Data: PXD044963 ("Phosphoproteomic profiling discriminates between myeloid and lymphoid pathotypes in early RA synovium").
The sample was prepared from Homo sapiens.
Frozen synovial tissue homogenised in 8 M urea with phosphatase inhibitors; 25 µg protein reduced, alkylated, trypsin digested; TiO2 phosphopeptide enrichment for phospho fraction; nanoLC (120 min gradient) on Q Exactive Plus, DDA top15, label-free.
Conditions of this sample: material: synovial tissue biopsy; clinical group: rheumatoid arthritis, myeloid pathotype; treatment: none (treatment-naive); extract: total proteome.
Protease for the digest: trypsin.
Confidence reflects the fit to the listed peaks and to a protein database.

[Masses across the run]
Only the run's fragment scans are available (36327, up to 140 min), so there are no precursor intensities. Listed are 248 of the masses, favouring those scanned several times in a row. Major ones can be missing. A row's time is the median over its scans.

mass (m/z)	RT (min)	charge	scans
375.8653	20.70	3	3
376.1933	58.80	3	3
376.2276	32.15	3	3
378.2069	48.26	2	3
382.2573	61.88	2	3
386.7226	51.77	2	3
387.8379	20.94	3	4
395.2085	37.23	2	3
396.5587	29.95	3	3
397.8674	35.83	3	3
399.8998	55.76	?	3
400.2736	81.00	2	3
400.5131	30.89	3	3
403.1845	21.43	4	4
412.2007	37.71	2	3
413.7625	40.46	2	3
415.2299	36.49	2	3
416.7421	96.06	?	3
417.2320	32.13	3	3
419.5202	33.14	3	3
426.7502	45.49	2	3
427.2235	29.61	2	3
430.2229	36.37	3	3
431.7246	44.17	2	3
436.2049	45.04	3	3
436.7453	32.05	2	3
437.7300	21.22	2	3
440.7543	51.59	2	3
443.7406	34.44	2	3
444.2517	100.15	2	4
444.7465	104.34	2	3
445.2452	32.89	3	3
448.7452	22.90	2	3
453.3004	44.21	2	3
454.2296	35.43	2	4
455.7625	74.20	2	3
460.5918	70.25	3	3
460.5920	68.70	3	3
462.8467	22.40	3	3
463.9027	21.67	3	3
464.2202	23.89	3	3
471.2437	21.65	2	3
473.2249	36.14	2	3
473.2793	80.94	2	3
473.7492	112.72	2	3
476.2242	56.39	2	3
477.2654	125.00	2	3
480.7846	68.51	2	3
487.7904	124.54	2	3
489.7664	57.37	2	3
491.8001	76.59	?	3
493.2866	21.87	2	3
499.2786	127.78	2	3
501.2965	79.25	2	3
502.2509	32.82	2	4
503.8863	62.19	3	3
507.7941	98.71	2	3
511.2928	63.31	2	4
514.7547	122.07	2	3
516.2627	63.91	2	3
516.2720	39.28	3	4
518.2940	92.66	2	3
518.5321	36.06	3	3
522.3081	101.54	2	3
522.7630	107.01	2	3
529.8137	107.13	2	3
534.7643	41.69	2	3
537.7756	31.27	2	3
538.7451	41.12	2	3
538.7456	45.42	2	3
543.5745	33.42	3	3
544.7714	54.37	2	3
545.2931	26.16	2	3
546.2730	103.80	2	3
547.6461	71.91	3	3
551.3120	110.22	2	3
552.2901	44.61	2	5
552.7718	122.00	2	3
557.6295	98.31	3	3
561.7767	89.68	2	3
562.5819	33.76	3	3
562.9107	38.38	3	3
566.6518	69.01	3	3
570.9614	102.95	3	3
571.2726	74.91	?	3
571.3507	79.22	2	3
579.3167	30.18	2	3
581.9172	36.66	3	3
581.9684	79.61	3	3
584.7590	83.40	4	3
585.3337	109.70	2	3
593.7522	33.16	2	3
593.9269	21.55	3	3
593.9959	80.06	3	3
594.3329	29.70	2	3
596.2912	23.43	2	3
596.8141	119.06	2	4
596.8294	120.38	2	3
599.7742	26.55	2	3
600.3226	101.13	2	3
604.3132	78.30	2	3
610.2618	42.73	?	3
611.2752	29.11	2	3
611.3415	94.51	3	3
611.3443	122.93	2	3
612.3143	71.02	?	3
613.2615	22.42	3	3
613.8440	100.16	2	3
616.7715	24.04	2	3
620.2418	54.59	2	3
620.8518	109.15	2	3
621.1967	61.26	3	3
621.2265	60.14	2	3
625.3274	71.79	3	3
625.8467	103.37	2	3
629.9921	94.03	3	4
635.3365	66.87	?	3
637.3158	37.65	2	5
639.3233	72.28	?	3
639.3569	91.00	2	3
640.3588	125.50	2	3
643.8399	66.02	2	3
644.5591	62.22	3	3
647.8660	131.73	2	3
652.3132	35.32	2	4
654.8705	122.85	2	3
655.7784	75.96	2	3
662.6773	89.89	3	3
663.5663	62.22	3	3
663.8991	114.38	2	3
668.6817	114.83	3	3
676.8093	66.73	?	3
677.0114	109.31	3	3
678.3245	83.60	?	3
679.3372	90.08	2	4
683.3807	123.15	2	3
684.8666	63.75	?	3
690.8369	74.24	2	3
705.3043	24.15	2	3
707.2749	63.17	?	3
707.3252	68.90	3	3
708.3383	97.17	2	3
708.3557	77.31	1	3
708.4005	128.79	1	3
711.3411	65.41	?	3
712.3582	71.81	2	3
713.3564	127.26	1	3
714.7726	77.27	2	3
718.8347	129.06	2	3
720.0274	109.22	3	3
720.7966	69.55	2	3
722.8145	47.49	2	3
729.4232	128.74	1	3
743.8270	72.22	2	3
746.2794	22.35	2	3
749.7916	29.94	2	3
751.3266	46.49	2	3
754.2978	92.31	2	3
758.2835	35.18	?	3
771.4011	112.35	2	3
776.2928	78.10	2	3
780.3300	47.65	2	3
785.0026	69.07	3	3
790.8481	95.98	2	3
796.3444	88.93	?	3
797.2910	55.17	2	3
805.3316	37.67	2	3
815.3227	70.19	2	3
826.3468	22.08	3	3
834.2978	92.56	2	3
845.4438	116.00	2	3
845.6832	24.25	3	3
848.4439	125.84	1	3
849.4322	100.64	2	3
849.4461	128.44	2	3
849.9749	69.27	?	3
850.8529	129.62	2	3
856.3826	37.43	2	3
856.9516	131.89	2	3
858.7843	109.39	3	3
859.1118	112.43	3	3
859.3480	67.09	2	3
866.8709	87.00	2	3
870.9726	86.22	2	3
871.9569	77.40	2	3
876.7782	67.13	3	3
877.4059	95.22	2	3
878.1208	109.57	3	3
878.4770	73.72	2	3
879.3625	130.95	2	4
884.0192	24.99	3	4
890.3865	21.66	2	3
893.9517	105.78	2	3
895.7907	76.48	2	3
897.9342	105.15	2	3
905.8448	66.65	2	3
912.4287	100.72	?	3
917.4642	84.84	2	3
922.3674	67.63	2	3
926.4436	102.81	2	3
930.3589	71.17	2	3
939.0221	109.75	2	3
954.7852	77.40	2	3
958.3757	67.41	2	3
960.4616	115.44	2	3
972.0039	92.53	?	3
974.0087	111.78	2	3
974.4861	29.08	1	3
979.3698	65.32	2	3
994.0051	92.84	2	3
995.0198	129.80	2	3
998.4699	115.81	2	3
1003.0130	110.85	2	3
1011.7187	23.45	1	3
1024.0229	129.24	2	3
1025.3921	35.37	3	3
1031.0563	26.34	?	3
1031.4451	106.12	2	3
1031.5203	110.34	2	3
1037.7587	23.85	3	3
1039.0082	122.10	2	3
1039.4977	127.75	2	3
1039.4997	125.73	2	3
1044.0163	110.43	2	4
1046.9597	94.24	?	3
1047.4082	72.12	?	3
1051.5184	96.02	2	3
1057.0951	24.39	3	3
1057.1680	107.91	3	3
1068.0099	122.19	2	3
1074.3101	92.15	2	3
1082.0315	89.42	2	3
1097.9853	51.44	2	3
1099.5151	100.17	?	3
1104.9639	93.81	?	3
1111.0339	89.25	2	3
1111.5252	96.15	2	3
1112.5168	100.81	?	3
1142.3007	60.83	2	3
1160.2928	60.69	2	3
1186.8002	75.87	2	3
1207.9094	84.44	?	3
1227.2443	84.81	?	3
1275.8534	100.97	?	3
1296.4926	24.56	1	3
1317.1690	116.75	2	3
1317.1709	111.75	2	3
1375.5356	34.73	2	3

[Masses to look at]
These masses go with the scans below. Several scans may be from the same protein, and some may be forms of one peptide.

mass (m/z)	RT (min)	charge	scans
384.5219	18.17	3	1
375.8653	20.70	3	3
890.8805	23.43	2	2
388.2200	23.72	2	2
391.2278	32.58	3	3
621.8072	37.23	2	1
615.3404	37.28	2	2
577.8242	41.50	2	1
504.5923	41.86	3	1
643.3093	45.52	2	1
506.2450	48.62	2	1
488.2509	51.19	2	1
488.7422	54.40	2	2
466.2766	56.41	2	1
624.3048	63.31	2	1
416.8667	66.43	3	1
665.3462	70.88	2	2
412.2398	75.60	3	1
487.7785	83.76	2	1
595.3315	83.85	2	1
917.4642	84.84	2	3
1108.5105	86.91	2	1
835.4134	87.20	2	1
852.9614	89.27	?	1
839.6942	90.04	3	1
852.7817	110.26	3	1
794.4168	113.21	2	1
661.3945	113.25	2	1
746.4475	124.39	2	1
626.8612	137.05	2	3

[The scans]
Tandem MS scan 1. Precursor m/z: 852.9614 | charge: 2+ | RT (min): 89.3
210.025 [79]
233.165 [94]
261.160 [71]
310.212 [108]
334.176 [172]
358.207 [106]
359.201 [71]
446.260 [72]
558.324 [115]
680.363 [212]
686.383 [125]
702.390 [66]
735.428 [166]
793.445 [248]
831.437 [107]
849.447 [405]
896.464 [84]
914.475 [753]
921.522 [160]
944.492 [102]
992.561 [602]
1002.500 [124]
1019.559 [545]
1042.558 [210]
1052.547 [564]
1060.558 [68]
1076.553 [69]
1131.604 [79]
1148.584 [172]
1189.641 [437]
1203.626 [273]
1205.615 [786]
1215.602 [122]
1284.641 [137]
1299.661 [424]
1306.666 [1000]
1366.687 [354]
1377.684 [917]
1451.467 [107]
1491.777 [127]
Rank 1: ITLATGEGLYQSINPK (prob. 99%)
Source protein: Rieske domain-containing protein (RFESD, Q8TAC1)
Peak identities: 1306.666 is y12, 1377.684 is y13, 1205.615 is y11, 1019.559 is b10, 849.447 is y7, 334.176 is internal GLY, 1148.584 is y10, 686.383 is b7, 558.324 is y5, 310.212 is b3-H2O, 831.437 is y7-H2O, 358.207 is y3

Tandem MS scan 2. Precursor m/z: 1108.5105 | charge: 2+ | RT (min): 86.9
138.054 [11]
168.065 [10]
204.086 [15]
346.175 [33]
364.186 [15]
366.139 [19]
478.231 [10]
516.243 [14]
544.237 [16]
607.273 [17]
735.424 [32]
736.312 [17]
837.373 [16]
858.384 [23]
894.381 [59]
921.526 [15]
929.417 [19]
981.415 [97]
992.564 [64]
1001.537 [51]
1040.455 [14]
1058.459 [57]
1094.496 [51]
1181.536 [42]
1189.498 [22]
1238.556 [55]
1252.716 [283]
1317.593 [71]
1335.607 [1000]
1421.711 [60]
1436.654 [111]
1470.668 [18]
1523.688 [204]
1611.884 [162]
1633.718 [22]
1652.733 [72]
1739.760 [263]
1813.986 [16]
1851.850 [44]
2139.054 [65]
Rank 1: YSILSESTPGSLSGTEQ(+0.98)AEMK (prob. 90%)
Source protein: Ankyrin-1 (ANK1, P16157)
Peak identities: 1335.607 is y13, 1739.760 is y17, 1523.688 is y15, 1436.654 is y14, 981.415 is y9, 1652.733 is y16, 1317.593 is y13-H2O, 894.381 is y8, 1238.556 is y12, 1094.496 is y10, 1181.536 is y11, 346.175 is b3-H2O, 607.273 is y5, 736.312 is y6, 837.373 is y7, 364.186 is b3, 478.231 is y4

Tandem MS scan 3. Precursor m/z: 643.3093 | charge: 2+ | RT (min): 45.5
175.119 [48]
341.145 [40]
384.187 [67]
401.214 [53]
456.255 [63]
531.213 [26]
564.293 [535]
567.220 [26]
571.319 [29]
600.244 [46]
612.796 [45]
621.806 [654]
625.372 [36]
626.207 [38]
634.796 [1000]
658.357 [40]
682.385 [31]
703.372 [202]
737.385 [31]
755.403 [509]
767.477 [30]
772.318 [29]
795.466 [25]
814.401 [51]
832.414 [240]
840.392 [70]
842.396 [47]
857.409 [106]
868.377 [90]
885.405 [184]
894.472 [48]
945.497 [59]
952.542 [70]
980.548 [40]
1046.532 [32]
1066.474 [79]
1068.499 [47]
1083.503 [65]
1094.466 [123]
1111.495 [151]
Rank 1: (+43.01)-DSERPSGIPER (prob. 80%); else something unlisted (prob. 20%)
Source protein: Immunoglobulin lambda variable 3-27 (IGLV3-27, P01718) (or a close relative), if the peptide is right
Peak identities: 634.796 is parent-NH3++, 564.293 is y10++, 755.403 is y7, 885.405 is b8, 1111.495 is b10, 1094.466 is b10-NH3, 857.409 is a8, 868.377 is b8-NH3, 384.187 is y3-NH3, 1083.503 is a10, 456.255 is y8++, 401.214 is y3, 175.119 is y1, 894.472 is y8-NH3, 658.357 is y6, 772.318 is b7, 571.319 is y5, 531.213 is b4

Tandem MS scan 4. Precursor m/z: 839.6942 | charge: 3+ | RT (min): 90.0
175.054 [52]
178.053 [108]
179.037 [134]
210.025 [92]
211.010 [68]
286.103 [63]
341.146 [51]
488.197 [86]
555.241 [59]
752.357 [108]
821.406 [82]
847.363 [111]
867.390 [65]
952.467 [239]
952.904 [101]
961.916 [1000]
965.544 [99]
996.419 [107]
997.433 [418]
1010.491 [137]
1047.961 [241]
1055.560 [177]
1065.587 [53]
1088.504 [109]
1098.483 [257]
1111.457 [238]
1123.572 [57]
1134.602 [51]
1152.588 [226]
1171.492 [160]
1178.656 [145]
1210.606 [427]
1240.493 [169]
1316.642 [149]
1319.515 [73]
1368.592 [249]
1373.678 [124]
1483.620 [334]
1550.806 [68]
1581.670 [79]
Rank 1: (+43.01)-MFTTAPDQVDKEDEDFQESNK (prob. 85%); else something unlisted (prob. 15%)
Source protein: Ceruloplasmin (CP, P00450)
Peak identities: 961.916 is y16++, 997.433 is y17++, 1483.620 is y12, 1098.483 is y19++, 1368.592 is y11, 1047.961 is y18++, 1111.457 is y9, 1240.493 is y10, 847.363 is y14-NH3++, 752.357 is y6, 996.419 is y8, 952.904 is y16-H2O++, 488.197 is internal DKED, 867.390 is y7, 555.241 is internal PDQVD, 175.054 is b1, 341.146 is internal PDQ

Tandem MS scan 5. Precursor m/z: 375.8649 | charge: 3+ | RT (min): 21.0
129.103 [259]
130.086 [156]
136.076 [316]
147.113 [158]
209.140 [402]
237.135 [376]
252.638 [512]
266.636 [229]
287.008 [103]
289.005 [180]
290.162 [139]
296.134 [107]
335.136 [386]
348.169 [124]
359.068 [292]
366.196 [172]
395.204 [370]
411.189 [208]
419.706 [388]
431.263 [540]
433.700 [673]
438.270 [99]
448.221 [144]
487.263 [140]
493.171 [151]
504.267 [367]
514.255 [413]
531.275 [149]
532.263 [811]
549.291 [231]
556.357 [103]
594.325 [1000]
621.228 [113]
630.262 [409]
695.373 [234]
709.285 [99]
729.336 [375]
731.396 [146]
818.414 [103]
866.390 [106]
Rank 1: HVASHYGNIK (prob. 99%)
Source protein: Ankyrin-1 (ANK1, P16157)
Peak identities: 594.325 is y5, 532.263 is b5, 433.700 is b8++, 431.263 is y4, 514.255 is b5-H2O, 209.140 is a2, 335.136 is internal YGN, 237.135 is b2, 395.204 is b4, 504.267 is a5, 136.076 is Y immonium, 129.103 is y1-H2O, 266.636 is b5++, 366.196 is y6++, 147.113 is y1, 130.086 is y1-NH3, 448.221 is internal YGNI, 290.162 is b3-H2O, 348.169 is b6++, 296.134 is internal ASH, 866.390 is b8, 818.414 is y7

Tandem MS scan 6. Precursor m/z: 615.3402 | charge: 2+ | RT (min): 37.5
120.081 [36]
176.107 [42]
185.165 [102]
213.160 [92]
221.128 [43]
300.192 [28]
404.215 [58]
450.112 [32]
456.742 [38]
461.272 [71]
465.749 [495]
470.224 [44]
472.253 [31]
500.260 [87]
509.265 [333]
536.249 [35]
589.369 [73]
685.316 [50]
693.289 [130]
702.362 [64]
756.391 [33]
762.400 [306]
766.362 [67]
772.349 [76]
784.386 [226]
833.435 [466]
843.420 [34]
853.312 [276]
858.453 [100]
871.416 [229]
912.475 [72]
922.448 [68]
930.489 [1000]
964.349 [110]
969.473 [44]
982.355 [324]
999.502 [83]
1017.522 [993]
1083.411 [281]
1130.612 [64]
Rank 1: VLSPADK(+58.01)TNVK (prob. 40%); else something unlisted (prob. 60%)
Source protein: Hemoglobin subunit alpha (HBA1, P69905) (or a close relative), if the peptide is right
Peak identities: 930.489 is y8, 1017.522 is y9, 465.749 is y8++, 833.435 is y7, 509.265 is y9++, 762.400 is y6, 185.165 is a2, 213.160 is b2, 500.260 is y9-H2O++, 999.502 is y9-H2O, 912.475 is y8-H2O, 461.272 is y4, 1130.612 is y10, 685.316 is internal PADK(+58.01)TN, 470.224 is internal PADK(+58.01), 456.742 is y8-H2O++, 300.192 is b3

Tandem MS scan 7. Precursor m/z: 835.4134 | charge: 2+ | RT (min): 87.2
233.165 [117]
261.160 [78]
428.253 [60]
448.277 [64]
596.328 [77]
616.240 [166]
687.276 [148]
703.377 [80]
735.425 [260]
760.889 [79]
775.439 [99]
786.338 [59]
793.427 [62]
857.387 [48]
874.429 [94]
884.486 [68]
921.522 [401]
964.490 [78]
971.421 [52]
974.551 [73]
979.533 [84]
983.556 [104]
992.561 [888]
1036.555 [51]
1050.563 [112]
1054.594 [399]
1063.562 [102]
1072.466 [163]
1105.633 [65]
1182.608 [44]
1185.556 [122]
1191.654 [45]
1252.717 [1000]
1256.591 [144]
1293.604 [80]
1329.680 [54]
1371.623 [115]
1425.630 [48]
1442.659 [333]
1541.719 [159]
Rank 1: KVADALTNAVAHVDDM (prob. 99%)
Source protein: Hemoglobin subunit alpha (HBA1, P69905) (or a close relative)
Peak identities: 1054.594 is b11, 1442.659 is y14, 616.240 is y5, 1072.466 is y10, 1541.719 is y15, 687.276 is y6, 1256.591 is y12, 1185.556 is y11, 1371.623 is y13, 983.556 is b10, 703.377 is b14++, 760.889 is b15++, 596.328 is b12++, 884.486 is b9, 786.338 is y7, 971.421 is y9, 857.387 is y8, 1425.630 is y14-NH3, 1191.654 is b12

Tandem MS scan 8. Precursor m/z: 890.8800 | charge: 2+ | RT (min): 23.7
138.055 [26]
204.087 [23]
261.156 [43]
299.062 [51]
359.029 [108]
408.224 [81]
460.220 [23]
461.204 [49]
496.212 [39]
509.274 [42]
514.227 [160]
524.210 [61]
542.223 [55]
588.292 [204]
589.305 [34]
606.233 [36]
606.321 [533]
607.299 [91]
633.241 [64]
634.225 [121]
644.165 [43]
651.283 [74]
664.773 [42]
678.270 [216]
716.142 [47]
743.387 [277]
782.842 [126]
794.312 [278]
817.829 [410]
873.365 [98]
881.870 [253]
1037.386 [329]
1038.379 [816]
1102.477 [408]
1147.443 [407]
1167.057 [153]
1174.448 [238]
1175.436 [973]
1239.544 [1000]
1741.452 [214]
Rank 1: TDTSHHDQ(+0.98)DHPTFNK (prob. 95%)
Source protein: Alpha-1-antitrypsin (SERPINA1, P01009)
Peak identities: 1239.544 is y10, 1175.436 is b10, 1038.379 is b9, 606.321 is y5, 817.829 is b14++, 1102.477 is y9, 1147.443 is a10, 794.312 is b7, 743.387 is y6, 881.870 is parent-H2O++, 678.270 is b12-H2O++, 514.227 is a5, 782.842 is y13++, 408.224 is y3, 524.210 is b5-H2O, 542.223 is b5, 261.156 is y2, 509.274 is y4, 589.305 is y5-NH3, 460.220 is internal PTFN

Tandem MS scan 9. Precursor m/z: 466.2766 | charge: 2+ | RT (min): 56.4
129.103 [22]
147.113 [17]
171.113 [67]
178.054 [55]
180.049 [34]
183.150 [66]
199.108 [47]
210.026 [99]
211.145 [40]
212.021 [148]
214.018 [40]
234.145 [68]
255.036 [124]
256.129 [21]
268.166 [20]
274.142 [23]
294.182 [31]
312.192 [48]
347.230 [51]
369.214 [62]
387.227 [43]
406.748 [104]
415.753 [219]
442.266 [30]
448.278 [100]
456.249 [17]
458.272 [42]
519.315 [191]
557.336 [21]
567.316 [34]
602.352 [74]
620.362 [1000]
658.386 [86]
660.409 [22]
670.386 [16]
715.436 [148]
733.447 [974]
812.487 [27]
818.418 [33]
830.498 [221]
Rank 1: TPLTATLSK (prob. 99%)
Source protein: Immunoglobulin heavy constant alpha 1 (IGHA1, P01876)
Peak identities: 620.362 is y6, 733.447 is y7, 830.498 is y8, 415.753 is y8++, 519.315 is y5, 715.436 is y7-H2O, 406.748 is y8-H2O++, 448.278 is y4, 602.352 is y6-H2O, 234.145 is y2, 171.113 is a2, 183.150 is internal PL-CO, 347.230 is y3, 312.192 is b3, 199.108 is b2, 387.227 is internal LTAT, 211.145 is internal PL, 567.316 is b6-H2O, 294.182 is b3-H2O, 812.487 is y8-H2O, 274.142 is internal TAT, 129.103 is y1-H2O, 256.129 is internal TAT-H2O, 147.113 is y1

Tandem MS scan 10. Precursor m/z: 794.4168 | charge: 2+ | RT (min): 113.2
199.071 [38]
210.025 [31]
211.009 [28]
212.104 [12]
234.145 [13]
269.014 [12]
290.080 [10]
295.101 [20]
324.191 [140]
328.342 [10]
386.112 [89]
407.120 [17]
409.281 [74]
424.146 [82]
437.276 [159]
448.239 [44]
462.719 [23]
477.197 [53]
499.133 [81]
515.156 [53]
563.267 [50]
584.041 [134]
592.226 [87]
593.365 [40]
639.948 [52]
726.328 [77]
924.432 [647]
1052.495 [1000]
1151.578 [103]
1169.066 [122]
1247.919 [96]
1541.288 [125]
Rank 1: (-17.03)-QVLLVGAPTYDDVSK (prob. 99%)
Source protein: Phosphatidylinositol-glycan-specific phospholipase D (GPLD1, P80108)
Peak identities: 1052.495 is y10, 924.432 is y8, 437.276 is b4, 324.191 is b3, 592.226 is internal PTYDD, 726.328 is y6, 409.281 is a4, 477.197 is internal PTYD, 563.267 is y5, 448.239 is y4, 593.365 is b6, 462.719 is y8++, 234.145 is y2

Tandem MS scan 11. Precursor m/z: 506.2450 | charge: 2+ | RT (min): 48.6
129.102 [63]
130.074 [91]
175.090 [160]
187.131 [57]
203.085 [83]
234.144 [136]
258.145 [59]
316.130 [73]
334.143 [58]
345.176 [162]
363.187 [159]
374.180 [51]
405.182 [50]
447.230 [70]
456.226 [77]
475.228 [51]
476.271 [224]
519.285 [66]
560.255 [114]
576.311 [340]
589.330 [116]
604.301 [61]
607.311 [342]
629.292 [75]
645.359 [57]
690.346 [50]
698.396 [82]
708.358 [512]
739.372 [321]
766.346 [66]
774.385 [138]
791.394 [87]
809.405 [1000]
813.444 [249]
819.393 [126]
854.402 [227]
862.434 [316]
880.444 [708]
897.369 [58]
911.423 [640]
Rank 1: MATTMIQ(+0.98)SK (prob. 99%)
Source protein: Inter-alpha-trypsin inhibitor heavy chain H2 (ITIH2, P19823)
Peak identities: 809.405 is y7, 880.444 is y8, 708.358 is y6, 607.311 is y5, 862.434 is y8-H2O, 476.271 is y4, 345.176 is y3-H2O, 175.090 is a2, 363.187 is y3, 234.144 is y2, 791.394 is y7-H2O, 203.085 is b2, 316.130 is internal TTM-H2O, 447.230 is internal TTMI, 129.102 is y1-H2O, 334.143 is internal TTM, 690.346 is y6-H2O, 405.182 is b4

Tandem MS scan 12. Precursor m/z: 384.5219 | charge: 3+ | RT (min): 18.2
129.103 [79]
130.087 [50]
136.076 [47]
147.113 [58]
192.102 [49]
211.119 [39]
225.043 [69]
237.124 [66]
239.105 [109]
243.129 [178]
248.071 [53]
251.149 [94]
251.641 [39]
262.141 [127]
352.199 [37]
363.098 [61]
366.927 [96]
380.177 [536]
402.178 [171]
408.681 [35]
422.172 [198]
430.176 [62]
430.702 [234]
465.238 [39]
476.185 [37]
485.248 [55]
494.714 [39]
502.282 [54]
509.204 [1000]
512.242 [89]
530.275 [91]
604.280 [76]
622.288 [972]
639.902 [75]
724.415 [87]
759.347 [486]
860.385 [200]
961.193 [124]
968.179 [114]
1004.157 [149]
Rank 1: KYTHLSC(+57.02)DK (prob. 99%)
Source protein: Complement factor I (CFI, P05156)
Peak identities: 509.204 is y4, 622.288 is y5, 380.177 is y6++, 759.347 is y6, 430.702 is y7++, 422.172 is y3, 402.178 is internal YTH, 262.141 is y2, 251.149 is internal HL, 530.275 is b4, 129.103 is y1-H2O, 604.280 is y5-H2O, 363.098 is internal SC(+57.02)D, 147.113 is y1, 502.282 is a4, 248.071 is internal SC(+57.02), 130.087 is y1-NH3, 136.076 is Y immonium, 494.714 is b8-NH3++, 352.199 is internal THL, 476.185 is internal LSC(+57.02)D

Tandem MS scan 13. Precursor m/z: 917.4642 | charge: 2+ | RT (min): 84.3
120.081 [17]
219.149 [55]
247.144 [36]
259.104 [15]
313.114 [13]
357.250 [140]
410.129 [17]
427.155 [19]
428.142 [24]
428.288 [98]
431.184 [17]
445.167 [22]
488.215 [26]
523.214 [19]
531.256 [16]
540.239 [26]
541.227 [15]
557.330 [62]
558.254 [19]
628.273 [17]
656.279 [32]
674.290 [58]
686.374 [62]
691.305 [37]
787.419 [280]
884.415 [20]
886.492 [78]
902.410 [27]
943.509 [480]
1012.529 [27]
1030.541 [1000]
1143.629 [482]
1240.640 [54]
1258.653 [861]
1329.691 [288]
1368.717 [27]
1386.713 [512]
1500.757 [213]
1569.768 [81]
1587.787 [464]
Rank 1: VFSNGADLSGVTEEAPLK (prob. 99%)
Source protein: Alpha-1-antitrypsin (SERPINA1, P01009)
Peak identities: 1030.541 is y10, 1258.653 is y12, 1386.713 is y14, 1143.629 is y11, 943.509 is y9, 1587.787 is y16, 1329.691 is y13, 787.419 is y7, 1500.757 is y15, 357.250 is y3, 428.288 is y4, 1569.768 is y16-H2O, 886.492 is y8, 557.330 is y5, 686.374 is y6, 219.149 is a2, 1240.640 is y12-H2O, 691.305 is b7, 247.144 is b2, 1012.529 is y10-H2O, 488.215 is b5-NH3, 120.081 is F immonium, 259.104 is internal SNG

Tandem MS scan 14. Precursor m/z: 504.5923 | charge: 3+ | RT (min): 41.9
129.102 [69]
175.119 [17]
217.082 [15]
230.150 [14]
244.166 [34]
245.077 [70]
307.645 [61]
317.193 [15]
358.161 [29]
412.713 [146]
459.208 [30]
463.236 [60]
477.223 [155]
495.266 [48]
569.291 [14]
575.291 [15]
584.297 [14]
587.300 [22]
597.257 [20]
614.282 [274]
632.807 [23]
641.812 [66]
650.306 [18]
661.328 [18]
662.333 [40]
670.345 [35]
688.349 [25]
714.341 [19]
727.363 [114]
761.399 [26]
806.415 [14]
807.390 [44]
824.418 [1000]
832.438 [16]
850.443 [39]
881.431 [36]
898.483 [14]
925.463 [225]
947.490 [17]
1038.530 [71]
Rank 1: TKDELTPLHC(+57.02)AAR (prob. 99%)
Source protein: Ankyrin-1 (ANK1, P16157)
Peak identities: 824.418 is y7, 614.282 is y5, 925.463 is y8, 477.223 is y4, 412.713 is y7++, 727.363 is y6, 245.077 is internal DE, 641.812 is y11++, 307.645 is y5++, 463.236 is y8++, 807.390 is y7-NH3, 670.345 is b6-H2O, 459.208 is internal DELT, 358.161 is internal DEL, 688.349 is b6, 632.807 is y11-H2O++, 587.300 is b5, 597.257 is y5-NH3, 650.306 is internal PLHC(+57.02)AA, 175.119 is y1, 317.193 is y3, 575.291 is y10-H2O++, 217.082 is internal DE-CO, 898.483 is b8, 569.291 is b5-H2O, 584.297 is y10++, 230.150 is b2

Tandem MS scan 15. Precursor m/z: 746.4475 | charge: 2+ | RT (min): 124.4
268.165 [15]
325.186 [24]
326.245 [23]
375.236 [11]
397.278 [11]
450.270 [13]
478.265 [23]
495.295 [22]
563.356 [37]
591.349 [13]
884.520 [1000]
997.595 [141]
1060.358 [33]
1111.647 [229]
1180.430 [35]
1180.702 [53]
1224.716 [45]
Rank 1: LGPLNIPLLADVTR (prob. 90%)
Source protein: Peroxiredoxin-2 (PRDX2, P32119)
Peak identities: 884.520 is y8, 1111.647 is y10, 997.595 is y9, 1224.716 is y11, 325.186 is internal PLN, 478.265 is b5-NH3, 495.295 is b5, 268.165 is b3, 591.349 is b6-NH3, 375.236 is y3

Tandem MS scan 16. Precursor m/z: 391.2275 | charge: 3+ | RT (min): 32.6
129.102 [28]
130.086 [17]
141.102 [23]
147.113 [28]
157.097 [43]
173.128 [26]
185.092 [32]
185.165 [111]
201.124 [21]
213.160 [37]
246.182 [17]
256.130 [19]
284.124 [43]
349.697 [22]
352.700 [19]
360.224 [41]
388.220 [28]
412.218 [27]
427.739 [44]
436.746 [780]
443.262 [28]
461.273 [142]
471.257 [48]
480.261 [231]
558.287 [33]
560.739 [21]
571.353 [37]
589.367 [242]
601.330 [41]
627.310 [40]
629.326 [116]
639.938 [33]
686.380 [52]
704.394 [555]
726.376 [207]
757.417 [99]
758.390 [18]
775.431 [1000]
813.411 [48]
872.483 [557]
Rank 1: VLSPADKTNVK (prob. 99%)
Source protein: Hemoglobin subunit alpha (HBA1, P69905) (or a close relative)
Peak identities: 775.431 is y7, 436.746 is y8++, 872.483 is y8, 704.394 is y6, 589.367 is y5, 480.261 is y9++, 461.273 is y4, 185.165 is a2, 757.417 is y7-H2O, 686.380 is y6-H2O, 471.257 is y9-H2O++, 427.739 is y8-H2O++, 284.124 is internal PAD, 157.097 is internal SP-CO, 360.224 is y3, 627.310 is internal PADKTN, 571.353 is y5-H2O, 213.160 is b2, 185.092 is internal SP, 129.102 is y1-H2O, 388.220 is y7++, 147.113 is y1, 443.262 is y4-H2O, 412.218 is internal PADK, 173.128 is internal LS-CO, 201.124 is internal LS, 352.700 is y6++, 256.130 is internal SPA, 246.182 is y2, 130.086 is y1-NH3

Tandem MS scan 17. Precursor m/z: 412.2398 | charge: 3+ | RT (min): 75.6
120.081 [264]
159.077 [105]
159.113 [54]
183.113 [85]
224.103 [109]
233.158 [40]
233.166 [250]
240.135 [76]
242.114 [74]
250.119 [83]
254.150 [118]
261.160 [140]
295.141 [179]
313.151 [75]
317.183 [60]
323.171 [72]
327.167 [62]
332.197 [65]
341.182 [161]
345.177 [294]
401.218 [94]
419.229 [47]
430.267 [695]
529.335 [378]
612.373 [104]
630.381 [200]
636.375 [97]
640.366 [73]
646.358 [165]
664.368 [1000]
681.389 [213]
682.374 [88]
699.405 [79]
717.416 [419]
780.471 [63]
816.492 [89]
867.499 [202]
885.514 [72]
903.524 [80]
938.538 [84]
Rank 1: FLASVSTVLT(-18.01)SK (prob. 70%); else FLASVSTVLTS(-18.01)K (prob. 20%)
The site of the modification is ambiguous.
Source protein: Hemoglobin subunit alpha (HBA1, P69905) (or a close relative)
Peak identities, assuming the first: 430.267 is y4, 717.416 is y7, 529.335 is y5, 345.177 is internal ASVS, 120.081 is F immonium, 233.166 is a2, 630.381 is y6, 261.160 is b2, 159.077 is internal AS, 612.373 is y6-H2O, 401.218 is b4-H2O, 816.492 is y8, 903.524 is y9, 699.405 is y7-H2O, 885.514 is y9-H2O, 332.197 is b3, 317.183 is y3, 419.229 is b4

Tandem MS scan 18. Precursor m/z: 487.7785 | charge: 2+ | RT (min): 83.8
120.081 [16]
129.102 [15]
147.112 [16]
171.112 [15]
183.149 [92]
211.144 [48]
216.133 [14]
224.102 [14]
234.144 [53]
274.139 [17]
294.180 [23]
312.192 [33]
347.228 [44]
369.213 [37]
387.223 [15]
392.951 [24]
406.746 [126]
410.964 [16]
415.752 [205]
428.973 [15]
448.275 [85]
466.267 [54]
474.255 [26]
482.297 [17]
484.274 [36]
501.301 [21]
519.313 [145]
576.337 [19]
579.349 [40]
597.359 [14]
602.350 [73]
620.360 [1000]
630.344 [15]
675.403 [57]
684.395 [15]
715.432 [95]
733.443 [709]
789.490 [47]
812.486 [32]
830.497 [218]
Compared with scan 9, this peptide measures about 43.00 Da heavier. The peaks in common include scan 9's y2, y3, y4, y5, y6, y7, y8 and y8++.
Rank 1: (+43.01)-TPLTATLSK (prob. 85%); else something unlisted (prob. 15%)
Source protein: Immunoglobulin heavy constant alpha 1 (IGHA1, P01876)
Peak identities: 620.360 is y6, 733.443 is y7, 830.497 is y8, 415.752 is y8++, 519.313 is y5, 406.746 is y8-H2O++, 715.432 is y7-H2O, 183.149 is internal PL-CO, 448.275 is y4, 602.350 is y6-H2O, 234.144 is y2, 211.144 is internal PL, 347.228 is y3, 484.274 is internal PLTAT, 312.192 is internal PLT, 812.486 is y8-H2O, 294.180 is internal PLT-H2O, 501.301 is y5-H2O, 274.139 is internal TAT, 147.112 is y1, 129.102 is y1-H2O, 387.223 is internal LTAT, 216.133 is y2-H2O, 597.359 is internal PLTATL, 224.102 is b2-H2O

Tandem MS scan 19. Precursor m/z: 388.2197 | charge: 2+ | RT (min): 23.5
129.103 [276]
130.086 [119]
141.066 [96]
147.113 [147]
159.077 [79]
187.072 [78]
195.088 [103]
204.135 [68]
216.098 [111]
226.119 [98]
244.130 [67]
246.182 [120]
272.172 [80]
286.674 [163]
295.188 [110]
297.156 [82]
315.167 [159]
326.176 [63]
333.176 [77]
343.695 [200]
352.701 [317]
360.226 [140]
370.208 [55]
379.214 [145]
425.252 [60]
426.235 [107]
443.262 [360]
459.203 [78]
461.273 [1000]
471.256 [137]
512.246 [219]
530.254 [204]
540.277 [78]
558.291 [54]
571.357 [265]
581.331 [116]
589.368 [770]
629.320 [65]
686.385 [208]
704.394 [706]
Against scan 16, this peptide measures about 396.24 Da lighter. Recurring here: that scan's y1, y2, y3, y4, y5, y6 and y6++.
Rank 1: ADKTNVK (prob. 99%)
Source protein: Hemoglobin subunit alpha (HBA1, P69905) (or a close relative)
Peak identities: 461.273 is y4, 589.368 is y5, 704.394 is y6, 443.262 is y4-H2O, 352.701 is y6++, 129.103 is y1-H2O, 571.357 is y5-H2O, 512.246 is b5-H2O, 686.385 is y6-H2O, 530.254 is b5, 343.695 is y6-H2O++, 286.674 is y5-NH3++, 315.167 is b3, 147.113 is y1, 379.214 is parent-H2O++, 360.226 is y3, 246.182 is y2, 130.086 is y1-NH3, 216.098 is internal TN, 295.188 is y5++, 297.156 is b3-H2O, 159.077 is a2, 187.072 is b2, 244.130 is internal DK, 629.320 is b6

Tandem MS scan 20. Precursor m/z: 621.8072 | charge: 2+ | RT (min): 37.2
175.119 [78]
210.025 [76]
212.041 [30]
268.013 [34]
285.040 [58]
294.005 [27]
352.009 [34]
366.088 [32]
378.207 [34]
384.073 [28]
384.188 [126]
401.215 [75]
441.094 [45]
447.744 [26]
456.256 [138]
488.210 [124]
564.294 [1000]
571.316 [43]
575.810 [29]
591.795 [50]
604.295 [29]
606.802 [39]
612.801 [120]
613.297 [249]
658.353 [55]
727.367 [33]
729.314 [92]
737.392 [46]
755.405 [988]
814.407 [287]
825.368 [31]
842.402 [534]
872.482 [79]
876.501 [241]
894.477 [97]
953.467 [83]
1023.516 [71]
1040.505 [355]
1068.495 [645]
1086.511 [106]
Rank 1: DSERPSGIPER (prob. 99%)
Source protein: Immunoglobulin lambda variable 3-27 (IGLV3-27, P01718) (or a close relative)
Peak identities: 564.294 is y10++, 755.405 is y7, 1068.495 is b10, 842.402 is b8, 1040.505 is a10, 814.407 is a8, 613.297 is parent-NH3++, 456.256 is y8++, 384.188 is y3-NH3, 488.210 is b4, 612.801 is parent-H2O++, 894.477 is y8-NH3, 729.314 is b7, 175.119 is y1, 401.215 is y3, 1023.516 is y9-NH3, 658.353 is y6, 737.392 is y7-H2O, 571.316 is y5, 378.207 is y7++, 825.368 is b8-NH3, 447.744 is y8-NH3++

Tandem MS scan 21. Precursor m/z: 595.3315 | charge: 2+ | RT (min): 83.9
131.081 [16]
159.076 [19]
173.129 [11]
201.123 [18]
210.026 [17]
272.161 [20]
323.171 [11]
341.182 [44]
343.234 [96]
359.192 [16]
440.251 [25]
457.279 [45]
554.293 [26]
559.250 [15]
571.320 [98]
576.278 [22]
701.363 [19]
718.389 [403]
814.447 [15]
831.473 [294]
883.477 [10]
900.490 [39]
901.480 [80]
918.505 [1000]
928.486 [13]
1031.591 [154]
Rank 1: SAISLFNNPVK (prob. 99%)
Source protein: Asporin (ASPN, Q9BXN1)
Peak identities: 918.505 is y8, 718.389 is y6, 831.473 is y7, 1031.591 is y9, 571.320 is y5, 343.234 is y3, 901.480 is y8-NH3, 457.279 is y4, 341.182 is b4-H2O, 900.490 is y8-H2O, 554.293 is y5-NH3, 440.251 is y4-NH3, 272.161 is b3, 701.363 is y6-NH3, 159.076 is b2, 201.123 is internal IS, 131.081 is a2, 359.192 is b4, 814.447 is y7-NH3, 173.129 is internal IS-CO

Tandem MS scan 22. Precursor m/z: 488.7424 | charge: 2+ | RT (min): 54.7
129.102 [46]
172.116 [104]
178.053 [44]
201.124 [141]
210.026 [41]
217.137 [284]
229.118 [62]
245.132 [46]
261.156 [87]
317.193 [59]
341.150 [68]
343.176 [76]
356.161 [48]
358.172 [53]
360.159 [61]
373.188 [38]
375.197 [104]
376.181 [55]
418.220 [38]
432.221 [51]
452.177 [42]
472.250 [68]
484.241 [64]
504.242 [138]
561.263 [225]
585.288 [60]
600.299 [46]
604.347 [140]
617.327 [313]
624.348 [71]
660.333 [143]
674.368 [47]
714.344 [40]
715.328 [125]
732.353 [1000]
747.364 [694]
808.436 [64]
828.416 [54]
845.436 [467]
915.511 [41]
Rank 1: MLDLQ(+0.98)NNK (prob. 90%); else MLDLQN(+0.98)NK (prob. 10%)
The site of the modification is ambiguous.
Source protein: Asporin (ASPN, Q9BXN1)
Peak identities, assuming the first: 732.353 is y6, 845.436 is y7, 617.327 is y5, 217.137 is a2, 201.124 is internal LD-CO, 504.242 is y4, 715.328 is y6-NH3, 375.197 is y3, 261.156 is y2, 229.118 is internal LD, 360.159 is b3, 828.416 is y7-NH3, 358.172 is y3-NH3, 129.102 is y1-H2O, 600.299 is y5-NH3, 245.132 is b2, 714.344 is y6-H2O

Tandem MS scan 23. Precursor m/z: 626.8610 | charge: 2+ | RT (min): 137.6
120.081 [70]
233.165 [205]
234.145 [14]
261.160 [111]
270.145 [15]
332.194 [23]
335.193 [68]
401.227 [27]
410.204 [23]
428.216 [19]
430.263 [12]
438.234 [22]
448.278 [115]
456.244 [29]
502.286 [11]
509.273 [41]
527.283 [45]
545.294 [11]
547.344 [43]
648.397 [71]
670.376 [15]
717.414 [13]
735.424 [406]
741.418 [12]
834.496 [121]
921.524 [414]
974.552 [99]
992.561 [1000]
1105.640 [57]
Rank 1: FLASVSTVLTSK (prob. 99%)
Source protein: Hemoglobin subunit alpha (HBA1, P69905) (or a close relative)
Peak identities: 992.561 is y10, 921.524 is y9, 735.424 is y7, 233.165 is a2, 834.496 is y8, 448.278 is y4, 261.160 is b2, 974.552 is y10-H2O, 648.397 is y6, 120.081 is F immonium, 335.193 is y3, 1105.640 is y11, 547.344 is y5, 332.194 is b3, 234.145 is y2, 717.414 is y7-H2O, 430.263 is y4-H2O

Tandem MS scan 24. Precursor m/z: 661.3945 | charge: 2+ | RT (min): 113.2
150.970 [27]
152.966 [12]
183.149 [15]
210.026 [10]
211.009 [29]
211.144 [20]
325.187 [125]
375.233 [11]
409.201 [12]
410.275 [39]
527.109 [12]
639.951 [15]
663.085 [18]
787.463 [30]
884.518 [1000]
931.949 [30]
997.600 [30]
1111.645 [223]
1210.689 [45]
Compared with scan 15, the neutral mass is about 170.11 Da lighter. The peaks in common include that scan's y3, y8, y9 and y10. Shifted by that mass: that scan's b5 to 325.187 (b3 here).
Rank 1: PLNIPLLADVTR (prob. 90%)
Source protein: Peroxiredoxin-2 (PRDX2, P32119)
Peak identities: 884.518 is y8, 1111.645 is y10, 325.187 is b3, 997.600 is y9, 787.463 is y7, 211.144 is b2, 183.149 is a2, 375.233 is y3

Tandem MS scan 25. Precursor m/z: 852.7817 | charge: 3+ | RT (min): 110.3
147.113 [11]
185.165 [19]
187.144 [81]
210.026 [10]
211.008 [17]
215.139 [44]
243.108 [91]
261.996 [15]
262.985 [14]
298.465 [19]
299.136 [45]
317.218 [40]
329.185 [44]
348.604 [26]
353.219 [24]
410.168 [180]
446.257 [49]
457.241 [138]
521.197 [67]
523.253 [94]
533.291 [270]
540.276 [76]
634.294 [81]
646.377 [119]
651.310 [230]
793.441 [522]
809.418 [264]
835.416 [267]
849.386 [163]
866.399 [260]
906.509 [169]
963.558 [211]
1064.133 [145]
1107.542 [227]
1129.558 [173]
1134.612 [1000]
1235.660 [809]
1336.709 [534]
Rank 1: TLNQPD(-18.01)SQLQLTTGNGLFLSEGLK (prob. 85%); else something unlisted (prob. 15%)
Source protein: Alpha-1-antitrypsin (SERPINA1, P01009)
Peak identities: 1134.612 is y11, 1235.660 is y12, 1336.709 is y13, 793.441 is y7, 533.291 is y5, 866.399 is b8, 651.310 is b6, 1107.542 is b10, 963.558 is y9, 410.168 is internal QPD(-18.01)S, 457.241 is b4, 646.377 is y6, 523.253 is internal PD(-18.01)SQL, 243.108 is internal NQ, 187.144 is a2, 446.257 is y4, 215.139 is b2, 329.185 is b3, 317.218 is y3, 147.113 is y1

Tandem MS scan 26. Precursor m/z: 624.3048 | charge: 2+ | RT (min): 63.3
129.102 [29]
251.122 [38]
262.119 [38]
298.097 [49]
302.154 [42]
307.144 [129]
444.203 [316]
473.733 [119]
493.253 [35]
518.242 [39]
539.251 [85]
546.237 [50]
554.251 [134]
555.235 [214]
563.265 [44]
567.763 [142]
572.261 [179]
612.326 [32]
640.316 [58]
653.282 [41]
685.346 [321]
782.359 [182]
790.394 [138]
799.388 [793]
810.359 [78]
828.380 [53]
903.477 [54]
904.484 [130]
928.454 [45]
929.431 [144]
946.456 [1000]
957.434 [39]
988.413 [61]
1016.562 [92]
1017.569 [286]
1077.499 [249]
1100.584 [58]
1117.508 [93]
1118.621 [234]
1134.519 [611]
Rank 1: LGMFNIQHC(+57.02)K (prob. 99%)
Source protein: Alpha-1-antitrypsin (SERPINA1, P01009)
Peak identities: 946.456 is y7, 799.388 is y6, 1134.519 is y9, 685.346 is y5, 444.203 is y3, 1077.499 is y8, 555.235 is y4-NH3, 782.359 is y6-NH3, 572.261 is y4, 929.431 is y7-NH3, 567.763 is y9++, 554.251 is y4-H2O, 307.144 is y2, 473.733 is y7++, 539.251 is y8++, 546.237 is b5-NH3, 298.097 is internal HC(+57.02), 563.265 is b5, 302.154 is b3, 262.119 is internal FN, 493.253 is internal NIQH, 129.102 is y1-H2O

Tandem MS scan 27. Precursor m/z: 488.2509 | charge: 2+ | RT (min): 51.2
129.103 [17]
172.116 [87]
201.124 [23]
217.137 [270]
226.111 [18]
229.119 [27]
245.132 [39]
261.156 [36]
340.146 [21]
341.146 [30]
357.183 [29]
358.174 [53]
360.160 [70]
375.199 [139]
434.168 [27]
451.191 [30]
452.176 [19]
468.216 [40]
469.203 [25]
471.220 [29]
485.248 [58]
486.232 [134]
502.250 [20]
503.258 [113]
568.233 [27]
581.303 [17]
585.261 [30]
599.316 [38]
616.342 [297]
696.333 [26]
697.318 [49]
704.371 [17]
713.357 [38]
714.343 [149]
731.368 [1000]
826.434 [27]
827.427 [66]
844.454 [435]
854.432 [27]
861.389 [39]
Relative to scan 22, the neutral mass is about 0.98 Da lighter. The peaks in common include that scan's b2, b3, y2 and y3. Moved by the same mass: that scan's y4 to 503.258, y5 to 616.342, y6 to 731.368, y7 to 844.454.
Rank 1: MLDLQNNK (prob. 99%)
Source protein: Asporin (ASPN, Q9BXN1)
Peak identities: 731.368 is y6, 844.454 is y7, 616.342 is y5, 217.137 is a2, 714.343 is y6-NH3, 375.199 is y3, 486.232 is y4-NH3, 503.258 is y4, 360.160 is b3, 827.427 is y7-NH3, 485.248 is y4-H2O, 358.174 is y3-NH3, 245.132 is b2, 599.316 is y5-NH3, 713.357 is y6-H2O, 261.156 is y2, 471.220 is internal DLQN, 357.183 is y6-H2O++, 229.119 is internal LD, 201.124 is internal LD-CO, 129.103 is y1-H2O

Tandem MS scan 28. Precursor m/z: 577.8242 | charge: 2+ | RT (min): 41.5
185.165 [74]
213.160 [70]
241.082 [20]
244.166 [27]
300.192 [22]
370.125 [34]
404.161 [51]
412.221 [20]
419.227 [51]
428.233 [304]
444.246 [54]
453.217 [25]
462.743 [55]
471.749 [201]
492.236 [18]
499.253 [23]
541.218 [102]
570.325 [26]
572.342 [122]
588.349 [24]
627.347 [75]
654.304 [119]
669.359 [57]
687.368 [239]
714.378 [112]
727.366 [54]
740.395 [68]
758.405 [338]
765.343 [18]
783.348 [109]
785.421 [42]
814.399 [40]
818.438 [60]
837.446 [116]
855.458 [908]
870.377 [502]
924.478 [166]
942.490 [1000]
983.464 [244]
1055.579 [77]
Against scan 16, this peptide measures about 17.03 Da lighter. Recurring here: that scan's b2. Moved by the same mass: that scan's y4 to 444.246, y5 to 572.342, y6 to 687.368, y7 to 758.405, y8 to 855.458.
Rank 1: VLSPADKTN(-17.03)VK (prob. 70%); else something unlisted (prob. 30%)
Source protein: Hemoglobin subunit alpha (HBA1, P69905) (or a close relative), if the peptide is right
Peak identities: 942.490 is y9, 855.458 is y8, 758.405 is y7, 428.233 is y8++, 687.368 is y6, 471.749 is y9++, 924.478 is y9-H2O, 572.342 is y5, 837.446 is y8-H2O, 1055.579 is y10, 185.165 is a2, 213.160 is b2, 740.395 is y7-H2O, 669.359 is y6-H2O, 462.743 is y9-H2O++, 444.246 is y4, 419.227 is y8-H2O++, 300.192 is b3, 412.221 is internal PADK

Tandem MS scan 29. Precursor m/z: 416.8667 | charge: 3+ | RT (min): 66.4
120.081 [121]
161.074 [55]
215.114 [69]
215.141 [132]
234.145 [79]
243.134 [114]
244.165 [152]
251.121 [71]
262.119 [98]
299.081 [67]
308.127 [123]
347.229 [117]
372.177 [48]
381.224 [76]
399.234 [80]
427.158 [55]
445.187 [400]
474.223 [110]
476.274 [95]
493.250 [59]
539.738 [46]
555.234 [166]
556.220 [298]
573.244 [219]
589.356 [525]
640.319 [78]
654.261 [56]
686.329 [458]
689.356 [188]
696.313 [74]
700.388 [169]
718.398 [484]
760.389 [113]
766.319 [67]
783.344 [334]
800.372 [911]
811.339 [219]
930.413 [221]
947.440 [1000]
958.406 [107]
Rank 1: unidentified

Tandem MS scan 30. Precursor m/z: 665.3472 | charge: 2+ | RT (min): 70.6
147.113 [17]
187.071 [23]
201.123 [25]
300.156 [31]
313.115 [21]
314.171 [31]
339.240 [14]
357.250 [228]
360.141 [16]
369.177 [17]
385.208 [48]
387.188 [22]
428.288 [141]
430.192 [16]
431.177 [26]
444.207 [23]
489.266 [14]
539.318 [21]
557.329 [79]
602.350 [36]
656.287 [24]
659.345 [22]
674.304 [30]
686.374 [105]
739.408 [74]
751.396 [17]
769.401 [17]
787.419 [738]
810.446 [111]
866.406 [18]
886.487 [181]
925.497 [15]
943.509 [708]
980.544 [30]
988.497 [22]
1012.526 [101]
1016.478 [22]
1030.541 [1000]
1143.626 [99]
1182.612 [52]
Against scan 13, this peptide measures about 504.23 Da lighter. Shared peaks include that scan's y4, y5, y6, y7, y8, y9, y10 and y11. Moved by the same mass: that scan's b7 to 187.071 (b2 here).
Rank 1: ADLSGVTEEAPLK (prob. 99%)
Source protein: Alpha-1-antitrypsin (SERPINA1, P01009)
Peak identities: 1030.541 is y10, 787.419 is y7, 943.509 is y9, 357.250 is y3, 886.487 is y8, 428.288 is y4, 686.374 is y6, 1012.526 is y10-H2O, 1143.626 is y11, 557.329 is y5, 385.208 is y7-H2O++, 300.156 is b3, 431.177 is internal TEEA, 201.123 is internal LS, 187.071 is b2, 444.207 is b5, 387.188 is b4, 539.318 is y5-H2O, 147.113 is y1, 369.177 is b4-H2O, 360.141 is internal TEE, 925.497 is y9-H2O, 339.240 is y3-H2O

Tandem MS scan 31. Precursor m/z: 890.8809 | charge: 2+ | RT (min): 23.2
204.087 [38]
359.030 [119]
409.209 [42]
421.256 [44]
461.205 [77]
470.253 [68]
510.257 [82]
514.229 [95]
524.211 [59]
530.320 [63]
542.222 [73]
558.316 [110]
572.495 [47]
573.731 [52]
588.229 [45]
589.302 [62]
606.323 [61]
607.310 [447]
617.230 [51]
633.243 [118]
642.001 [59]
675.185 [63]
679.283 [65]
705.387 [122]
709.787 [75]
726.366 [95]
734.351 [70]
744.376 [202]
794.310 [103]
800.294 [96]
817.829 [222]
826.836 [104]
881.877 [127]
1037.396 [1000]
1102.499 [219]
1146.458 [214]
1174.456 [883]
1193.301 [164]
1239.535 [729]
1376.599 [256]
Same precursor as scan 8. A modification may sit on another residue here, which would move the fragments between the two sites. Shared peaks include scan 8's b5, b7, b14++ and y10.
Rank 1: TDTSHHDQDHPTFN(+0.98)K (prob. 95%)
Source protein: Alpha-1-antitrypsin (SERPINA1, P01009)
Peak identities: 1037.396 is b9, 1174.456 is b10, 1239.535 is y10, 607.310 is y5, 1376.599 is y11, 817.829 is b14++, 1146.458 is a10, 744.376 is y6, 881.877 is parent-H2O++, 794.310 is b7, 514.229 is a5, 726.366 is y6-H2O, 510.257 is y4, 461.205 is internal PTFN(+0.98), 542.222 is b5, 679.283 is b6, 589.302 is y5-H2O, 524.211 is b5-H2O, 409.209 is y3

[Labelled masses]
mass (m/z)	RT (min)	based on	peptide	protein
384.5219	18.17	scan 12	KYTHLSC(+57.02)DK	CFI
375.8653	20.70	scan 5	HVASHYGNIK	ANK1
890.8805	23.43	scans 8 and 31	TDTSHHDQ(+0.98)DHPTFNK	SERPINA1
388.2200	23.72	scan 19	ADKTNVK	HBA1 (or a close relative)
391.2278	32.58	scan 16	VLSPADKTNVK	HBA1 (or a close relative)
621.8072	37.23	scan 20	DSERPSGIPER	IGLV3-27 (or a close relative)
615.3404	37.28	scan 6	VLSPADK(+58.01)TNVK (only a guess)	HBA1 (or a close relative), if the peptide is right
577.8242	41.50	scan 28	VLSPADKTN(-17.03)VK (uncertain)	HBA1 (or a close relative), if the peptide is right
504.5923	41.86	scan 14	TKDELTPLHC(+57.02)AAR	ANK1
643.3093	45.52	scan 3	(+43.01)-DSERPSGIPER (uncertain)	IGLV3-27 (or a close relative), if the peptide is right
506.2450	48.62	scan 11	MATTMIQ(+0.98)SK	ITIH2
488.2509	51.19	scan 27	MLDLQNNK	ASPN
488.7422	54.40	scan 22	MLDLQ(+0.98)NNK (site uncertain)	ASPN
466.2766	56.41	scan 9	TPLTATLSK	IGHA1
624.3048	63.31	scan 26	LGMFNIQHC(+57.02)K	SERPINA1
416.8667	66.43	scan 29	unlabelled	-
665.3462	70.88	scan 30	ADLSGVTEEAPLK	SERPINA1
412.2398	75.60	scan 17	FLASVSTVLT(-18.01)SK (site uncertain)	HBA1 (or a close relative)
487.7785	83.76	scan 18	(+43.01)-TPLTATLSK	IGHA1
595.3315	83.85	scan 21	SAISLFNNPVK	ASPN
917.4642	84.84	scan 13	VFSNGADLSGVTEEAPLK	SERPINA1
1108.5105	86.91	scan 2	YSILSESTPGSLSGTEQ(+0.98)AEMK	ANK1
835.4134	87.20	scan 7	KVADALTNAVAHVDDM	HBA1 (or a close relative)
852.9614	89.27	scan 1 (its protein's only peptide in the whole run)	ITLATGEGLYQSINPK	RFESD (rests on one peptide)
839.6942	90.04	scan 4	(+43.01)-MFTTAPDQVDKEDEDFQESNK	CP
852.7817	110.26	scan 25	TLNQPD(-18.01)SQLQLTTGNGLFLSEGLK	SERPINA1
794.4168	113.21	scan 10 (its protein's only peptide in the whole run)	(-17.03)-QVLLVGAPTYDDVSK	GPLD1 (rests on one peptide)
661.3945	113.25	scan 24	PLNIPLLADVTR	PRDX2
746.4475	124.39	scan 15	LGPLNIPLLADVTR	PRDX2
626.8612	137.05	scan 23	FLASVSTVLTSK	HBA1 (or a close relative)

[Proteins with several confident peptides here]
- Scans 2, 5 and 14: 3 peptides of Ankyrin-1 (ANK1, P16157). These scans cover residues 269-281, 706-715 and 1386-1406 of its 1881 residues.
- Scans 7, 16, 17, 19 and 23: 4 peptides of Hemoglobin subunit alpha (HBA1, P69905). These scans cover residues 2-12, 62-77 and 129-140 of its 142 residues. Scans 6 and 28 may belong here too.
- Scans 8, 13, 25, 26, 30 and 31: 5 peptides of Alpha-1-antitrypsin (SERPINA1, P01009). These scans cover residues 35-49, 126-149, 248-257 and 335-352 of its 418 residues.
- Scans 15 and 24: 2 peptides of Peroxiredoxin-2 (PRDX2, P32119). These scans cover residues 96-109 of its 198 residues.
- Scans 21, 22 and 27: 2 peptides of Asporin (ASPN, Q9BXN1). These scans cover residues 106-113 and 345-355 of its 380 residues.